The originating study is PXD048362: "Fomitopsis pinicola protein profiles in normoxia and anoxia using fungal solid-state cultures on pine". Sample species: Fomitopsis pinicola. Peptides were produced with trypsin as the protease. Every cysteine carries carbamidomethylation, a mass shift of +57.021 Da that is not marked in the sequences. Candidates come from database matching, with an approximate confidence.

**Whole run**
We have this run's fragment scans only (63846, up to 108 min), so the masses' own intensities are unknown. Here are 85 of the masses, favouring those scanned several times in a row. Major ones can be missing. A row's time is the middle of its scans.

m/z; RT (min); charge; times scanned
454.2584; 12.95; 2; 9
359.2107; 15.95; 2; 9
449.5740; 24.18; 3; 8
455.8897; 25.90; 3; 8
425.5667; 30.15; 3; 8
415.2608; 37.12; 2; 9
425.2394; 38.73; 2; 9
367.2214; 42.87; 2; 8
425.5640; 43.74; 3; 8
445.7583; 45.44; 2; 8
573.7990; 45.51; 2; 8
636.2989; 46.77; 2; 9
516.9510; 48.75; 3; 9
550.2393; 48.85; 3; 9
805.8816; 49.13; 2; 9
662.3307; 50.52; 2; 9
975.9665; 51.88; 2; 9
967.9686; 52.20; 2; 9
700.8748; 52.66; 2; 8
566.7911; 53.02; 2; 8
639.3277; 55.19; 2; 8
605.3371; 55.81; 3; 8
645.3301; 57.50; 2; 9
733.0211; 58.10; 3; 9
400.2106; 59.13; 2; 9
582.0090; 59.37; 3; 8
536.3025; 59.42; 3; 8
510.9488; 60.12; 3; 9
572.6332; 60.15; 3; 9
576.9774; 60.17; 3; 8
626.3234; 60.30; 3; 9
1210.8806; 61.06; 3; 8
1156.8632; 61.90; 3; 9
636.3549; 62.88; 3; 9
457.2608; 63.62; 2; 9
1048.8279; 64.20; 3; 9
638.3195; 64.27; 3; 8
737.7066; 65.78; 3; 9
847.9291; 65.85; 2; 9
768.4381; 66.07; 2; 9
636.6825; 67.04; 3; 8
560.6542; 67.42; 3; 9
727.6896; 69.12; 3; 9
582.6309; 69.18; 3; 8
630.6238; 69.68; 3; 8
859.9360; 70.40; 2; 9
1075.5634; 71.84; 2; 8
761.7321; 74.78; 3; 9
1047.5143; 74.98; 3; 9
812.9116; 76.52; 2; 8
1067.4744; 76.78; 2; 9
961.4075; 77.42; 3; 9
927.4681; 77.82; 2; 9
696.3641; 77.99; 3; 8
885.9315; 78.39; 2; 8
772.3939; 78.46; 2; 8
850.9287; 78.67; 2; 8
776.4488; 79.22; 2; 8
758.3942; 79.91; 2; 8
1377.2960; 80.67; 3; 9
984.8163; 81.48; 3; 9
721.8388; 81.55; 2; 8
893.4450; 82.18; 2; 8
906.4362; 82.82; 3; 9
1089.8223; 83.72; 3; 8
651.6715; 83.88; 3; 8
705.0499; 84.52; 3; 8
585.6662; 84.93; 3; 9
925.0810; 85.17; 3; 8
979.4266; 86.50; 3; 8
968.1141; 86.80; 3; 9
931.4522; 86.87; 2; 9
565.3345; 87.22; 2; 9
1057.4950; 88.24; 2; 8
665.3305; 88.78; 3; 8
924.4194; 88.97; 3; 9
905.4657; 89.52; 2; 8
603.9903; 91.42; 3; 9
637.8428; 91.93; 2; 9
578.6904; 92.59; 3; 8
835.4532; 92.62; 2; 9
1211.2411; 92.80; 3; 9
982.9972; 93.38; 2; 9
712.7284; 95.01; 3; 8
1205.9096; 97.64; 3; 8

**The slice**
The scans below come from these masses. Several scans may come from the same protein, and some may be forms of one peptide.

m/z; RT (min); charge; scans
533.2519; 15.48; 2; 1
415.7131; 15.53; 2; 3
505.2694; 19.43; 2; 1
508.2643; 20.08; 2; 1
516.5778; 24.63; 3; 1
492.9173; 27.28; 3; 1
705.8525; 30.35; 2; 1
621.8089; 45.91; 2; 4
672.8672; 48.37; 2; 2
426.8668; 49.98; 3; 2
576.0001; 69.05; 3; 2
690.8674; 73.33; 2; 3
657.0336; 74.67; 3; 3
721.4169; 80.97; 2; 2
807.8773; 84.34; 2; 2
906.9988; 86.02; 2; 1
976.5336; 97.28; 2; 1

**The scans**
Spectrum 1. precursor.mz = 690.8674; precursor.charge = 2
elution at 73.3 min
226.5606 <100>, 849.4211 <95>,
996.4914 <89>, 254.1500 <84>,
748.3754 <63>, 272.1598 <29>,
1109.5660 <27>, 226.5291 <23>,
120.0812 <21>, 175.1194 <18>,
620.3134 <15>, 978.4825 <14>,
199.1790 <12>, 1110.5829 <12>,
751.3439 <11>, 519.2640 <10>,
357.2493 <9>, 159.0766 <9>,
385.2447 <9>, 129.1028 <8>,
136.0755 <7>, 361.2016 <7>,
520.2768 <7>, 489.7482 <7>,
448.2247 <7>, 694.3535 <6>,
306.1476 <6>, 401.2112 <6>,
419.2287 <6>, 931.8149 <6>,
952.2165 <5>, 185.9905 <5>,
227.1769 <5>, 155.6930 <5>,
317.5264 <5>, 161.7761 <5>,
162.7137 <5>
Leading candidate: GTLLFTGATASWR, probability 99%
From: NAD-binding protein (FOMPIDRAFT_1032157, S8F5J6, Fomitopsis schrenkii)
Fragment annotation:
* 175.1194 = y1
* 361.2016 = y2
* 448.2247 = y3
* 519.2640 = y4
* 620.3134 = y5
* 748.3754 = y7
* 849.4211 = y8
* 996.4914 = y9
* 1109.5660 = y10
* 159.0766 = b2
* 272.1598 = b3
* 385.2447 = b4
* 978.4825 = y9-H2O
* 489.7482 = y9-H2O^2
* 254.1500 = b3-H2O
* 357.2493 = a4
* 199.1790 = internal LL-CO
* 227.1769 = internal LL
* 306.1476 = internal FTG
* 419.2287 = internal LFTG
* 120.0812 = immonium F

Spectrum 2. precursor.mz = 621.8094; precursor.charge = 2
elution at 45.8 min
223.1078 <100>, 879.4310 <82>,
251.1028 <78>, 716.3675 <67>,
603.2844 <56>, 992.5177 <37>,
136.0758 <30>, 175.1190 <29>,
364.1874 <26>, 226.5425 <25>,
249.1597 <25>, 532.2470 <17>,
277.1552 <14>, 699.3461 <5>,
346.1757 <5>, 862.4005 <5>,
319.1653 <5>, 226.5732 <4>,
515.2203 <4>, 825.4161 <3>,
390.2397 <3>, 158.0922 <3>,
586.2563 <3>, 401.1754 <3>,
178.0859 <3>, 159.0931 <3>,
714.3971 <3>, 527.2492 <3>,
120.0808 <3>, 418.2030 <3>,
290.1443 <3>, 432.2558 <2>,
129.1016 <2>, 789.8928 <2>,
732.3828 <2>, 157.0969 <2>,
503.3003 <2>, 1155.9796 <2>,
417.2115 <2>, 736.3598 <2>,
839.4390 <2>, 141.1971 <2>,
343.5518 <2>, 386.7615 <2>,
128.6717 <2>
Leading candidate: SYLYLANQDR, probability 99%
From: NAD-binding protein (FOMPIDRAFT_1032157, S8F5J6, Fomitopsis schrenkii)
Fragment annotation:
* 175.1190 = y1
* 290.1443 = y2
* 418.2030 = y3
* 532.2470 = y4
* 603.2844 = y5
* 716.3675 = y6
* 879.4310 = y7
* 992.5177 = y8
* 251.1028 = b2
* 364.1874 = b3
* 527.2492 = b4
* 825.4161 = b7
* 158.0922 = y1-NH3
* 401.1754 = y3-NH3
* 515.2203 = y4-NH3
* 586.2563 = y5-NH3
* 699.3461 = y6-NH3
* 862.4005 = y7-NH3
* 346.1757 = b3-H2O
* 223.1078 = a2
* 249.1597 = internal YL-CO
* 277.1552 = internal YL
* 390.2397 = internal LYL
* 136.0758 = immonium Y

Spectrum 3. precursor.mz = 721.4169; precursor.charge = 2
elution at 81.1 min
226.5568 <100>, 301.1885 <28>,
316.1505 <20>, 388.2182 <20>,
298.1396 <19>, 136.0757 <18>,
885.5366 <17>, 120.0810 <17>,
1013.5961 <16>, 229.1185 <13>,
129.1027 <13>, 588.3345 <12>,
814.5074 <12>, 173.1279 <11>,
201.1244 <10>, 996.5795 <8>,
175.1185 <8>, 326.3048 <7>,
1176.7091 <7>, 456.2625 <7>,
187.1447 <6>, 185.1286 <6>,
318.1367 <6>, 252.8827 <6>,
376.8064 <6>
Leading candidate: IDSIQALLTVSPGK, probability 99%
From: Aspartate--tRNA ligase, cytoplasmic (FOMPIDRAFT_1014148, S8EJ70, Fomitopsis schrenkii)
Fragment annotation:
* 301.1885 = y3
* 388.2182 = y4
* 588.3345 = y6
* 814.5074 = y8
* 885.5366 = y9
* 1013.5961 = y10
* 229.1185 = b2
* 316.1505 = b3
* 129.1027 = y1-H2O
* 996.5795 = y10-NH3
* 298.1396 = b3-H2O
* 201.1244 = a2
* 185.1286 = internal AL

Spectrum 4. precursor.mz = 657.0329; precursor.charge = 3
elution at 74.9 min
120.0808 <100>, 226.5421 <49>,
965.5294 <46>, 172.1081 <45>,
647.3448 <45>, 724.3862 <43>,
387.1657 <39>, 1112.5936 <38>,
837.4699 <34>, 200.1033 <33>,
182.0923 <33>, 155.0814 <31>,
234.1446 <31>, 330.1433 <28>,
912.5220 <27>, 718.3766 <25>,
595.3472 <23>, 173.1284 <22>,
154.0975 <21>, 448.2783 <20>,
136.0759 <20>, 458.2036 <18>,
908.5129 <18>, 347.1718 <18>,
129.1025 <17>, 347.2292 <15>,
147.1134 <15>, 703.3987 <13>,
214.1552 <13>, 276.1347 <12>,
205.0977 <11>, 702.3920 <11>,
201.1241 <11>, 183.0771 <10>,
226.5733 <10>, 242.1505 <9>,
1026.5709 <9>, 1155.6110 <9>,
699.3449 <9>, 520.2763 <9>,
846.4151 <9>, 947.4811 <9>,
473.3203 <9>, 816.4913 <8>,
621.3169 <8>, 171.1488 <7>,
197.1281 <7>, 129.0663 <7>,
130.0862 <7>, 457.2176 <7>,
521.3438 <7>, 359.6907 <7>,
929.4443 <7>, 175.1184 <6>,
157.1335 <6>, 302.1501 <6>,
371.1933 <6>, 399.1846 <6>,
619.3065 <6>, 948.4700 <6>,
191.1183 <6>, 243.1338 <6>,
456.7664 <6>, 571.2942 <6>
Leading candidate: QIILAFQENPINDLGKR, probability 90%
From: NAD-binding protein (FOMPIDRAFT_1032157, S8F5J6, Fomitopsis schrenkii)
Fragment annotation:
* 175.1184 = y1
* 473.3203 = y4
* 702.3920 = y6
* 912.5220 = y8
* 456.7664 = y8^2
* 1026.5709 = y9
* 1155.6110 = y10
* 242.1505 = b2
* 172.1081 = y3-NH3^2
* 521.3438 = b5-H2O
* 214.1552 = a2
* 120.0808 = immonium F
Probable co-eluting peptide: QAFGAIEFTLSK, 2+, precursor 656.35. Ions: y1 147.1134, b2 200.1033, y2 234.1446, b3 347.1718, y3 347.2292, y4 448.2783, y5 595.3472, y6 724.3862, y7 837.4699, y8 908.5129, y9 965.5294, y10 1112.5936

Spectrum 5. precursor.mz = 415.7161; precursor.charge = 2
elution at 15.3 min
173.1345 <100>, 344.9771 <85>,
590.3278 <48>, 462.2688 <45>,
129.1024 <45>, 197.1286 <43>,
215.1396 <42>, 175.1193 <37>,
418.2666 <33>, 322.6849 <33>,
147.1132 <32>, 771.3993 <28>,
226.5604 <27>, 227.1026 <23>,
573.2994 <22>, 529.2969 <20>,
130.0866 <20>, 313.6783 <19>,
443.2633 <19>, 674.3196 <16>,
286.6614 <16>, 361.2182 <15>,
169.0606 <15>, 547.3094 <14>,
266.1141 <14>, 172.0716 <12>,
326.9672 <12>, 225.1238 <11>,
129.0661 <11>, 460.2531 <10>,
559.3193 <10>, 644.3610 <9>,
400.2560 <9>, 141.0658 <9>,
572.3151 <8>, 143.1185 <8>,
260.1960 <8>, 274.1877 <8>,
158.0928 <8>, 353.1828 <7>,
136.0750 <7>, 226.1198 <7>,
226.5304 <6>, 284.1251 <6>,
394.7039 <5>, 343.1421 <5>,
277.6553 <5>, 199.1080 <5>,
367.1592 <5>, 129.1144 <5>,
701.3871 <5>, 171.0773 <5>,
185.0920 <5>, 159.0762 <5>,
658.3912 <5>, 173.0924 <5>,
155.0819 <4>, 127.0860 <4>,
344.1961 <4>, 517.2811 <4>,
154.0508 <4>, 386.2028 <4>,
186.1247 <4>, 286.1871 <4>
Leading candidate: EGPEGTLK, probability 99%
From: Aspartate--tRNA ligase, cytoplasmic (FOMPIDRAFT_1014148, S8EJ70, Fomitopsis schrenkii)
Fragment annotation:
* 147.1132 = y1
* 260.1960 = y2
* 418.2666 = y4
* 547.3094 = y5
* 644.3610 = y6
* 322.6849 = y6^2
* 701.3871 = y7
* 284.1251 = b3
* 129.1024 = y1-H2O
* 130.0866 = y1-NH3
* 400.2560 = y4-H2O
* 529.2969 = y5-H2O
* 313.6783 = y6-H2O^2
* 169.0606 = b2-H2O
* 266.1141 = b3-H2O
* 159.0762 = a2

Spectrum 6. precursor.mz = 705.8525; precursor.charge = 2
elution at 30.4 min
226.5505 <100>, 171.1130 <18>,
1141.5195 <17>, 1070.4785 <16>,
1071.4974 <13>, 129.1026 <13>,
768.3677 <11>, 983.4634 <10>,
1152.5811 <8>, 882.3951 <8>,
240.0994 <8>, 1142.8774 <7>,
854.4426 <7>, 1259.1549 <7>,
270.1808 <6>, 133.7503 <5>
Leading candidate: IGVASTNNGFSSTR, probability 90%
From: Zn-dependent exopeptidase (FOMPIDRAFT_1132669, S8DVZ8, Fomitopsis schrenkii)
Fragment annotation:
* 768.3677 = y7
* 882.3951 = y8
* 983.4634 = y9
* 1070.4785 = y10
* 1141.5195 = y11
* 171.1130 = b2
* 270.1808 = b3

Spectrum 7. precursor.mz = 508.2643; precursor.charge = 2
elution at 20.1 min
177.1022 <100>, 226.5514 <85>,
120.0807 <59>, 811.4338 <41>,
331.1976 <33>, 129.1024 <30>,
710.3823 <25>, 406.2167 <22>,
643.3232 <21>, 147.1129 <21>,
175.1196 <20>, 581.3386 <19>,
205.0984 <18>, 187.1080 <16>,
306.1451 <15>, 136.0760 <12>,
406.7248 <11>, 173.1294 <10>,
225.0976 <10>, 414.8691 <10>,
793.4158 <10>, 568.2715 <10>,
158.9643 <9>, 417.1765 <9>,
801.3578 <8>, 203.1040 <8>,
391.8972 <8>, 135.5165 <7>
Leading candidate: GFTEIHSPK, probability 99%
From: Aspartate--tRNA ligase, cytoplasmic (FOMPIDRAFT_1014148, S8EJ70, Fomitopsis schrenkii)
Fragment annotation:
* 147.1129 = y1
* 331.1976 = y3
* 581.3386 = y5
* 710.3823 = y6
* 811.4338 = y7
* 406.2167 = y7^2
* 205.0984 = b2
* 306.1451 = b3
* 129.1024 = y1-H2O
* 793.4158 = y7-H2O
* 417.1765 = b4-H2O
* 177.1022 = a2
* 225.0976 = internal HS
* 120.0807 = immonium F

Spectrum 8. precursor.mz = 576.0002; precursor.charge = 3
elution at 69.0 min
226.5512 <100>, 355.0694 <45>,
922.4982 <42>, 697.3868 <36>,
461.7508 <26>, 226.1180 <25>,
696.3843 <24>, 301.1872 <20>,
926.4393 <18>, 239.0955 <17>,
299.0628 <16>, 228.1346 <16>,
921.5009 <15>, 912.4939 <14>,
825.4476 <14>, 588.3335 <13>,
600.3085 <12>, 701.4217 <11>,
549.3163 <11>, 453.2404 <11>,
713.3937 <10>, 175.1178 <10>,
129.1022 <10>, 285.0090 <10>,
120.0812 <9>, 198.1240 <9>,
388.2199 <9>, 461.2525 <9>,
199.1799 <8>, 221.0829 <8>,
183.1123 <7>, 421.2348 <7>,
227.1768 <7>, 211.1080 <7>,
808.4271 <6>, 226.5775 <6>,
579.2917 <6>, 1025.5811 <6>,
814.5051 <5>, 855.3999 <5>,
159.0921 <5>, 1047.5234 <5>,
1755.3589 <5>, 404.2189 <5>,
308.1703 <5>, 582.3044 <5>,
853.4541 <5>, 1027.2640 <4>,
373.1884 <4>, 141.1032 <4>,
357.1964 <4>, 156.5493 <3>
Against scan 3, the neutral mass is about 284.16 Da heavier. Recurring here: scan 3's y3, y4, y6 and y8. Moved by the same mass: that scan's b3 to 600.3085 (b5 here).
Leading candidate: QRIDSIQALLTVSPGK, probability 99%
From: Aspartate--tRNA ligase, cytoplasmic (FOMPIDRAFT_1014148, S8EJ70, Fomitopsis schrenkii)
Fragment annotation:
* 301.1872 = y3
* 388.2199 = y4
* 588.3335 = y6
* 701.4217 = y7
* 814.5051 = y8
* 600.3085 = b5
* 713.3937 = b6
* 357.1964 = b6^2
* 421.2348 = b7^2
* 912.4939 = b8
* 1025.5811 = b9
* 129.1022 = y1-H2O
* 582.3044 = b5-H2O

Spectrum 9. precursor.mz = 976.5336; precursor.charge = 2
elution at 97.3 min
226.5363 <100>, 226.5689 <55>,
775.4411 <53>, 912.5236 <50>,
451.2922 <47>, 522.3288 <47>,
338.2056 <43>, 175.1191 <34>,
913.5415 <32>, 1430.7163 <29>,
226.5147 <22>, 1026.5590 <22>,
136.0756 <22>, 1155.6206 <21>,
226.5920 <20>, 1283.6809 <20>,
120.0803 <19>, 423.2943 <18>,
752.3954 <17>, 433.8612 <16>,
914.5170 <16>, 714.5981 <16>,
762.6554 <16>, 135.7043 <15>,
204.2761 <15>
Against scan 4, the neutral mass is about 17.02 Da lighter. Recurring here: that scan's y1, y8, y9 and y10.
Leading candidate: [Gln->pyro-Glu]-QIILAFQENPINDLGKR, probability 99%
From: NAD-binding protein (FOMPIDRAFT_1032157, S8F5J6, Fomitopsis schrenkii)
Fragment annotation:
* 175.1191 = y1
* 912.5236 = y8
* 1026.5590 = y9
* 1155.6206 = y10
* 1283.6809 = y11
* 1430.7163 = y12
* 338.2056 = b3
* 451.2922 = b4
* 522.3288 = b5
* 423.2943 = a4
* 120.0803 = immonium F

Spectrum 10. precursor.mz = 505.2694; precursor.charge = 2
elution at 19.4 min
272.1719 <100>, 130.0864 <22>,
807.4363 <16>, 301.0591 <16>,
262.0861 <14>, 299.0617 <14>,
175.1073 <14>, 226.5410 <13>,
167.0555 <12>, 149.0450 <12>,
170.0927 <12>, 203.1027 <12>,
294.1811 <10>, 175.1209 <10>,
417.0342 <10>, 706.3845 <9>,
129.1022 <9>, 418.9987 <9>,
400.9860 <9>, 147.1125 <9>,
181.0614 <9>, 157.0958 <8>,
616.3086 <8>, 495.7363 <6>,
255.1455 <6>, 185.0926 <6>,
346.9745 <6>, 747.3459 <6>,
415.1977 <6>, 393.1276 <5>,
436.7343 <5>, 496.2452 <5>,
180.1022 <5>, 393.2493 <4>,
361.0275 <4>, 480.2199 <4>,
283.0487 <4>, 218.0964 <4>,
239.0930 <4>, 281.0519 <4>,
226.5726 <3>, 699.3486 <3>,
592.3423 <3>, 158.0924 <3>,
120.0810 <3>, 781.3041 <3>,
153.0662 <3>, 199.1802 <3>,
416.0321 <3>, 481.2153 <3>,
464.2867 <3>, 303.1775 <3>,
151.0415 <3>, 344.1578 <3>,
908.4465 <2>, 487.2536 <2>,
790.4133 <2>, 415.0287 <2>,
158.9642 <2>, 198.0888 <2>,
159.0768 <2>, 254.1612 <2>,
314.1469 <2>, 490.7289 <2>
Leading candidate: TTTNQAVFK, probability 99%
From: Aspartate--tRNA ligase, cytoplasmic (FOMPIDRAFT_1014148, S8EJ70, Fomitopsis schrenkii)
Fragment annotation:
* 147.1125 = y1
* 294.1811 = y2
* 393.2493 = y3
* 464.2867 = y4
* 592.3423 = y5
* 706.3845 = y6
* 807.4363 = y7
* 203.1027 = b2
* 129.1022 = y1-H2O
* 130.0864 = y1-NH3
* 790.4133 = y7-NH3
* 185.0926 = b2-H2O
* 175.1073 = a2
* 314.1469 = internal NQA
* 344.1578 = internal TNQ
* 120.0810 = immonium F

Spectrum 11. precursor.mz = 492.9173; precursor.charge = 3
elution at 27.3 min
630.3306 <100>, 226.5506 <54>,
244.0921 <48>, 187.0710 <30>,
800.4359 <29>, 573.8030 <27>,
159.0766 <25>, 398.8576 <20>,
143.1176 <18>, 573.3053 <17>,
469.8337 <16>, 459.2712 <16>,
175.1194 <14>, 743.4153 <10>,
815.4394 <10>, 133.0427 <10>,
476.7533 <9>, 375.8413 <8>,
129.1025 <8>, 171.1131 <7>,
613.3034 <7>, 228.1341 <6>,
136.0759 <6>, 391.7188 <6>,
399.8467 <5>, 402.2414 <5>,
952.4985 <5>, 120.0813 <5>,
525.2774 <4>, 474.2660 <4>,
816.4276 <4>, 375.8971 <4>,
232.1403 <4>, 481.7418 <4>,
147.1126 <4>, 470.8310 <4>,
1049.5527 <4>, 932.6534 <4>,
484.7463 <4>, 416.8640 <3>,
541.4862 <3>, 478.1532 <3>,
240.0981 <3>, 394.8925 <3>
Leading candidate: LGCPPHGGGGIGLER, probability 99%
From: Aspartate--tRNA ligase, cytoplasmic (FOMPIDRAFT_1014148, S8EJ70, Fomitopsis schrenkii)
Fragment annotation:
* 175.1194 = y1
* 474.2660 = y4
* 815.4394 = y9
* 952.4985 = y10
* 476.7533 = y10^2
* 1049.5527 = y11
* 525.2774 = y11^2
* 573.8030 = y12^2
* 171.1131 = b2
* 143.1176 = a2
* 133.0427 = immonium C(cam)

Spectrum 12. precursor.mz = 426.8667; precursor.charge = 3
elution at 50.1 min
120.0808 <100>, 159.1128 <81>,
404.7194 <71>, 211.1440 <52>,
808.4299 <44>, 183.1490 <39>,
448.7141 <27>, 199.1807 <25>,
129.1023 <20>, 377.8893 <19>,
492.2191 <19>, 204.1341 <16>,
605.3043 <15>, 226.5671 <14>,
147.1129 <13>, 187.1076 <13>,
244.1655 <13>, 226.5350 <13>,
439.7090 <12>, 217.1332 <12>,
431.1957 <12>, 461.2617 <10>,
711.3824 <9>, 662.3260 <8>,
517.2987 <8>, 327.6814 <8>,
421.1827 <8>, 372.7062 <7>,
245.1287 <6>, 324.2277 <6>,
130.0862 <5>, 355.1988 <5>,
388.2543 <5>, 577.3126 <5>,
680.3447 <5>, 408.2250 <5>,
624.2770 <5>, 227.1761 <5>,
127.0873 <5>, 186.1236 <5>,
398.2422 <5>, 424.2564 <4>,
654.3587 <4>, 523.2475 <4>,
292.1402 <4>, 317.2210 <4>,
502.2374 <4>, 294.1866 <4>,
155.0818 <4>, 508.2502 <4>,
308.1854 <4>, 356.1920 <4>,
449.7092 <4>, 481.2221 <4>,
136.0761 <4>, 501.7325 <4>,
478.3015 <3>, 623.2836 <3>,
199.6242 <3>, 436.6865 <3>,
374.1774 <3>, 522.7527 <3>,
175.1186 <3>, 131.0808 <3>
Leading candidate: unidentified
Part of the spectrum fits: FPLIPGHEAIGK, 3+, precursor 426.91. Ions: y1 147.1129, y2 204.1341, b2 245.1287, y3 317.2210, y4 388.2543, y5 517.2987, y6 654.3587, y7 711.3824, y8 808.4299

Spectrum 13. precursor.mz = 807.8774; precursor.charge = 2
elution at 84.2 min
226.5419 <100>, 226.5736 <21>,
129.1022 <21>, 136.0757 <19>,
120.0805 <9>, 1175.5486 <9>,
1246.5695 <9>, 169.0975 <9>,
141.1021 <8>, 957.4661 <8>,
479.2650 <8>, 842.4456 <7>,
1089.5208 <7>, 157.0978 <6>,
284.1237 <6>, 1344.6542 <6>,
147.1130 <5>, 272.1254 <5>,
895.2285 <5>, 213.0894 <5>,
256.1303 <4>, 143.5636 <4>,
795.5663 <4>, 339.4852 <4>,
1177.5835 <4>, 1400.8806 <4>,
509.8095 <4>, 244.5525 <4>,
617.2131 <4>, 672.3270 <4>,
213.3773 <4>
Leading candidate: GVDPASMDSYLNAFK, probability 99%
From: Aspartate--tRNA ligase, cytoplasmic (FOMPIDRAFT_1014148, S8EJ70, Fomitopsis schrenkii)
Fragment annotation:
* 147.1130 = y1
* 479.2650 = y4
* 842.4456 = y7
* 957.4661 = y8
* 1175.5486 = y10
* 1246.5695 = y11
* 672.3270 = y12^2
* 157.0978 = b2
* 272.1254 = b3
* 129.1022 = a2
* 256.1303 = internal PAS
* 284.1237 = internal DPA
* 120.0805 = immonium F
* 136.0757 = immonium Y

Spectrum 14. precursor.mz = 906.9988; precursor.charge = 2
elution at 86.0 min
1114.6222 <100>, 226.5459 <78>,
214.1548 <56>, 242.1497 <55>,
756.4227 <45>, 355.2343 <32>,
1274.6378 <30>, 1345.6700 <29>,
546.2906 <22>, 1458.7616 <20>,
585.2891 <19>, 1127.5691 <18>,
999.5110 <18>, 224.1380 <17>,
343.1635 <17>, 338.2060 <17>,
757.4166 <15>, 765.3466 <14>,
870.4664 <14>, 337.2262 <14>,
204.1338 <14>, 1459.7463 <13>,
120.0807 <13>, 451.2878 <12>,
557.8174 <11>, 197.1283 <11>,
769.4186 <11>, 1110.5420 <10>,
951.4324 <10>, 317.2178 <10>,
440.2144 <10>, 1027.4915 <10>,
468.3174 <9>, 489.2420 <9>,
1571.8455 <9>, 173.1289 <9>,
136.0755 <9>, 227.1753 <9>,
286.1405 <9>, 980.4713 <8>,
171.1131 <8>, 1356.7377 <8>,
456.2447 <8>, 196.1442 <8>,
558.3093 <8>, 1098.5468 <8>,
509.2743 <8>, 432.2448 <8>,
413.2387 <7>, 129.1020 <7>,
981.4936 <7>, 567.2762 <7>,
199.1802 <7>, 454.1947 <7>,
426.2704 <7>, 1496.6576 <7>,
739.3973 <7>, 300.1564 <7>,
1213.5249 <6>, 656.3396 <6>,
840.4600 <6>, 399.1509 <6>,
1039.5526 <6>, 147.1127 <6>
Compared with scan 4, the neutral mass is about 156.09 Da lighter. Recurring here: scan 4's b2. Moved by the same mass: that scan's y4 to 317.2178 (y3 here), y6 to 546.2906 (y5 here), y8 to 756.4227 (y7 here), y9 to 870.4664 (y8 here), y10 to 999.5110 (y9 here).
Leading candidate: QIILAFQENPINDLGK, probability 99%
From: NAD-binding protein (FOMPIDRAFT_1032157, S8F5J6, Fomitopsis schrenkii)
Fragment annotation:
* 147.1127 = y1
* 204.1338 = y2
* 317.2178 = y3
* 432.2448 = y4
* 546.2906 = y5
* 756.4227 = y7
* 870.4664 = y8
* 999.5110 = y9
* 1127.5691 = y10
* 1274.6378 = y11
* 1345.6700 = y12
* 1458.7616 = y13
* 1571.8455 = y14
* 242.1497 = b2
* 355.2343 = b3
* 468.3174 = b4
* 129.1020 = y1-H2O
* 739.3973 = y7-NH3
* 981.4936 = y9-H2O
* 1110.5420 = y10-NH3
* 224.1380 = b2-H2O
* 337.2262 = b3-H2O
* 338.2060 = b3-NH3
* 451.2878 = b4-NH3
* 1039.5526 = b9-H2O
* 214.1548 = a2
* 171.1131 = internal LG
* 199.1802 = internal II-CO
* 227.1753 = internal II
* 440.2144 = internal PIND
* 120.0807 = immonium F
Probable co-eluting peptide: GDLGIEIPPSQVFLAQK, 2+, precursor 906.50. Ions: b3 286.1405, b4 343.1635, b5 456.2447, b6 585.2891, y10 1114.6222

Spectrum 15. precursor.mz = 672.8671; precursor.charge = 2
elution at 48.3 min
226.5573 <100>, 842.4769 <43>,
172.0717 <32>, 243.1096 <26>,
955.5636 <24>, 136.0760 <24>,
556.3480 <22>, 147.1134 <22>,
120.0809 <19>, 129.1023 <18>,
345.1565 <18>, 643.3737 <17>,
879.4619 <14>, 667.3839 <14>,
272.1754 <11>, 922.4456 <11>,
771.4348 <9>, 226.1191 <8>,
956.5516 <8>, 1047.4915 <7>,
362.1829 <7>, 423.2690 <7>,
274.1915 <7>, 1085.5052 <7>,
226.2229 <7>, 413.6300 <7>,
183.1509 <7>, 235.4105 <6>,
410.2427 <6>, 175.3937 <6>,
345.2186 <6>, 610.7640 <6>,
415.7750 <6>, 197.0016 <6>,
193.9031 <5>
Leading candidate: GNAFLAQSPQLAK, probability 99%
From: Aspartate--tRNA ligase, cytoplasmic (FOMPIDRAFT_1014148, S8EJ70, Fomitopsis schrenkii)
Fragment annotation:
* 147.1134 = y1
* 556.3480 = y5
* 643.3737 = y6
* 771.4348 = y7
* 842.4769 = y8
* 955.5636 = y9
* 172.0717 = b2
* 243.1096 = b3
* 129.1023 = y1-H2O
* 410.2427 = internal PQLA
* 120.0809 = immonium F

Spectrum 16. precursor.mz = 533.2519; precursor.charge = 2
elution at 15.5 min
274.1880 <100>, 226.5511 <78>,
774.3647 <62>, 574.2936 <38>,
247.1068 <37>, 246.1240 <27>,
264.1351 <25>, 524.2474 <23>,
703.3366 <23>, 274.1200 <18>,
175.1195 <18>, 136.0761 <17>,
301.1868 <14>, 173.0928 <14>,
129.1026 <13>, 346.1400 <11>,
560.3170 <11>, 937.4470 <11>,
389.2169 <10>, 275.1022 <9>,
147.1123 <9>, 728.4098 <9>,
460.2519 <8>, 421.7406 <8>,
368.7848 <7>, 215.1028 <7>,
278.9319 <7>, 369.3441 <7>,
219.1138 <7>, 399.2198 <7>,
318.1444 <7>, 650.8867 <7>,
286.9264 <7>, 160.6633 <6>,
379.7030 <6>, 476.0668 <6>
Leading candidate: QYAENADVR, probability 99%
From: NAD-binding protein (FOMPIDRAFT_1032157, S8F5J6, Fomitopsis schrenkii)
Fragment annotation:
* 175.1195 = y1
* 274.1880 = y2
* 389.2169 = y3
* 460.2519 = y4
* 574.2936 = y5
* 703.3366 = y6
* 774.3647 = y7
* 937.4470 = y8
* 274.1200 = b2-H2O
* 275.1022 = b2-NH3
* 346.1400 = b3-NH3
* 264.1351 = a2
* 524.2474 = precursor-H2O^2
* 215.1028 = internal DV
* 136.0761 = immonium Y

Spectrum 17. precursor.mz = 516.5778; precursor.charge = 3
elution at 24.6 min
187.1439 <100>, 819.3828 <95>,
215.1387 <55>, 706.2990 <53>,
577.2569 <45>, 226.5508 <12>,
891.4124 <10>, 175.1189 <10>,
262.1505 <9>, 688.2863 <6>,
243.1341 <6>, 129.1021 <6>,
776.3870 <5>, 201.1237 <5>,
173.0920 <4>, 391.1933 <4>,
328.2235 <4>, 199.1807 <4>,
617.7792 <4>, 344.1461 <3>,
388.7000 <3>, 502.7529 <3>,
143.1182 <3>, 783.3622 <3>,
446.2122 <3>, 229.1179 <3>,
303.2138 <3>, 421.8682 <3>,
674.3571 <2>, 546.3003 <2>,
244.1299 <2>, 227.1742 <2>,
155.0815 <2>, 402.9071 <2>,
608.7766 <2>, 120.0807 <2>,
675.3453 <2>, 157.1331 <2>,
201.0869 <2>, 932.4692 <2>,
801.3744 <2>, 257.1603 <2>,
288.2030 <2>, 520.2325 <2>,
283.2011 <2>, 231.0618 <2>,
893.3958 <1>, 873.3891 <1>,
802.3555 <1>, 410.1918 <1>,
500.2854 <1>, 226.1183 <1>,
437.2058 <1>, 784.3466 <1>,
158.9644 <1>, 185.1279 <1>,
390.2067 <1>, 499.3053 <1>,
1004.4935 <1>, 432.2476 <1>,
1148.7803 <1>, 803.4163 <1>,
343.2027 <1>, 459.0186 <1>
Leading candidate: EALDDIDTENEKR, probability 90%
From: Aspartate--tRNA ligase, cytoplasmic (FOMPIDRAFT_1014148, S8EJ70, Fomitopsis schrenkii)
Fragment annotation:
* 175.1189 = y1
* 303.2138 = y2
* 546.3003 = y4
* 675.3453 = y5
* 776.3870 = y6
* 388.7000 = y6^2
* 891.4124 = y7
* 446.2122 = y7^2
* 1004.4935 = y8
* 502.7529 = y8^2
* 617.7792 = y10^2
* 201.0869 = b2
* 873.3891 = b8
* 437.2058 = y7-H2O^2
* 608.7766 = y10-H2O^2
* 173.0920 = a2
Probable co-eluting peptide: TLLEGEESR, 2+, precursor 517.26. Ions: b2 215.1387, y2 262.1505, b3 328.2235, y3 391.1933, y4 520.2325, y5 577.2569, y6 706.2990, y7 819.3828, y8 932.4692

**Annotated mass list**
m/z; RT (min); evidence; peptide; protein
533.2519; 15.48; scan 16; QYAENADVR; NAD-binding protein (S8F5J6)
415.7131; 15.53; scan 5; EGPEGTLK; Aspartate--tRNA ligase, cytoplasmic (S8EJ70)
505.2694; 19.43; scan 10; TTTNQAVFK; Aspartate--tRNA ligase, cytoplasmic (S8EJ70)
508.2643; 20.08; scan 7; GFTEIHSPK; Aspartate--tRNA ligase, cytoplasmic (S8EJ70)
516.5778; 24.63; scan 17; EALDDIDTENEKR; Aspartate--tRNA ligase, cytoplasmic (S8EJ70)
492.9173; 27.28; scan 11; LGCPPHGGGGIGLER; Aspartate--tRNA ligase, cytoplasmic (S8EJ70)
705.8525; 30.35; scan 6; IGVASTNNGFSSTR; Zn-dependent exopeptidase (S8DVZ8)
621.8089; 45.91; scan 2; SYLYLANQDR; NAD-binding protein (S8F5J6)
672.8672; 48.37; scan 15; GNAFLAQSPQLAK; Aspartate--tRNA ligase, cytoplasmic (S8EJ70)
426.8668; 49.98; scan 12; unassigned; -
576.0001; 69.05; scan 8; QRIDSIQALLTVSPGK; Aspartate--tRNA ligase, cytoplasmic (S8EJ70)
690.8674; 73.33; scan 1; GTLLFTGATASWR; NAD-binding protein (S8F5J6)
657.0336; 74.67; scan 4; QIILAFQENPINDLGKR; NAD-binding protein (S8F5J6)
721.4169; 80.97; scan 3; IDSIQALLTVSPGK; Aspartate--tRNA ligase, cytoplasmic (S8EJ70)
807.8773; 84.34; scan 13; GVDPASMDSYLNAFK; Aspartate--tRNA ligase, cytoplasmic (S8EJ70)
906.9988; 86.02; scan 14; QIILAFQENPINDLGK; NAD-binding protein (S8F5J6)
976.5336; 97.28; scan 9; [Gln->pyro-Glu]-QIILAFQENPINDLGKR; NAD-binding protein (S8F5J6)

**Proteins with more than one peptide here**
- Scans 1, 2, 4, 9, 14 and 16: 5 peptides of NAD-binding protein (FOMPIDRAFT_1032157, S8F5J6, Fomitopsis schrenkii). These scans cover residues 129-158, 214-222 and 231-240 of its 256 residues.
- Scans 3, 5, 7, 8, 10, 11, 13, 15 and 17: 9 peptides of Aspartate--tRNA ligase, cytoplasmic (FOMPIDRAFT_1014148, S8EJ70, Fomitopsis schrenkii). These scans cover residues 123-138, 234-242, 259-267, 287-299, 386-393, 411-423 and 494-523 of its 549 residues.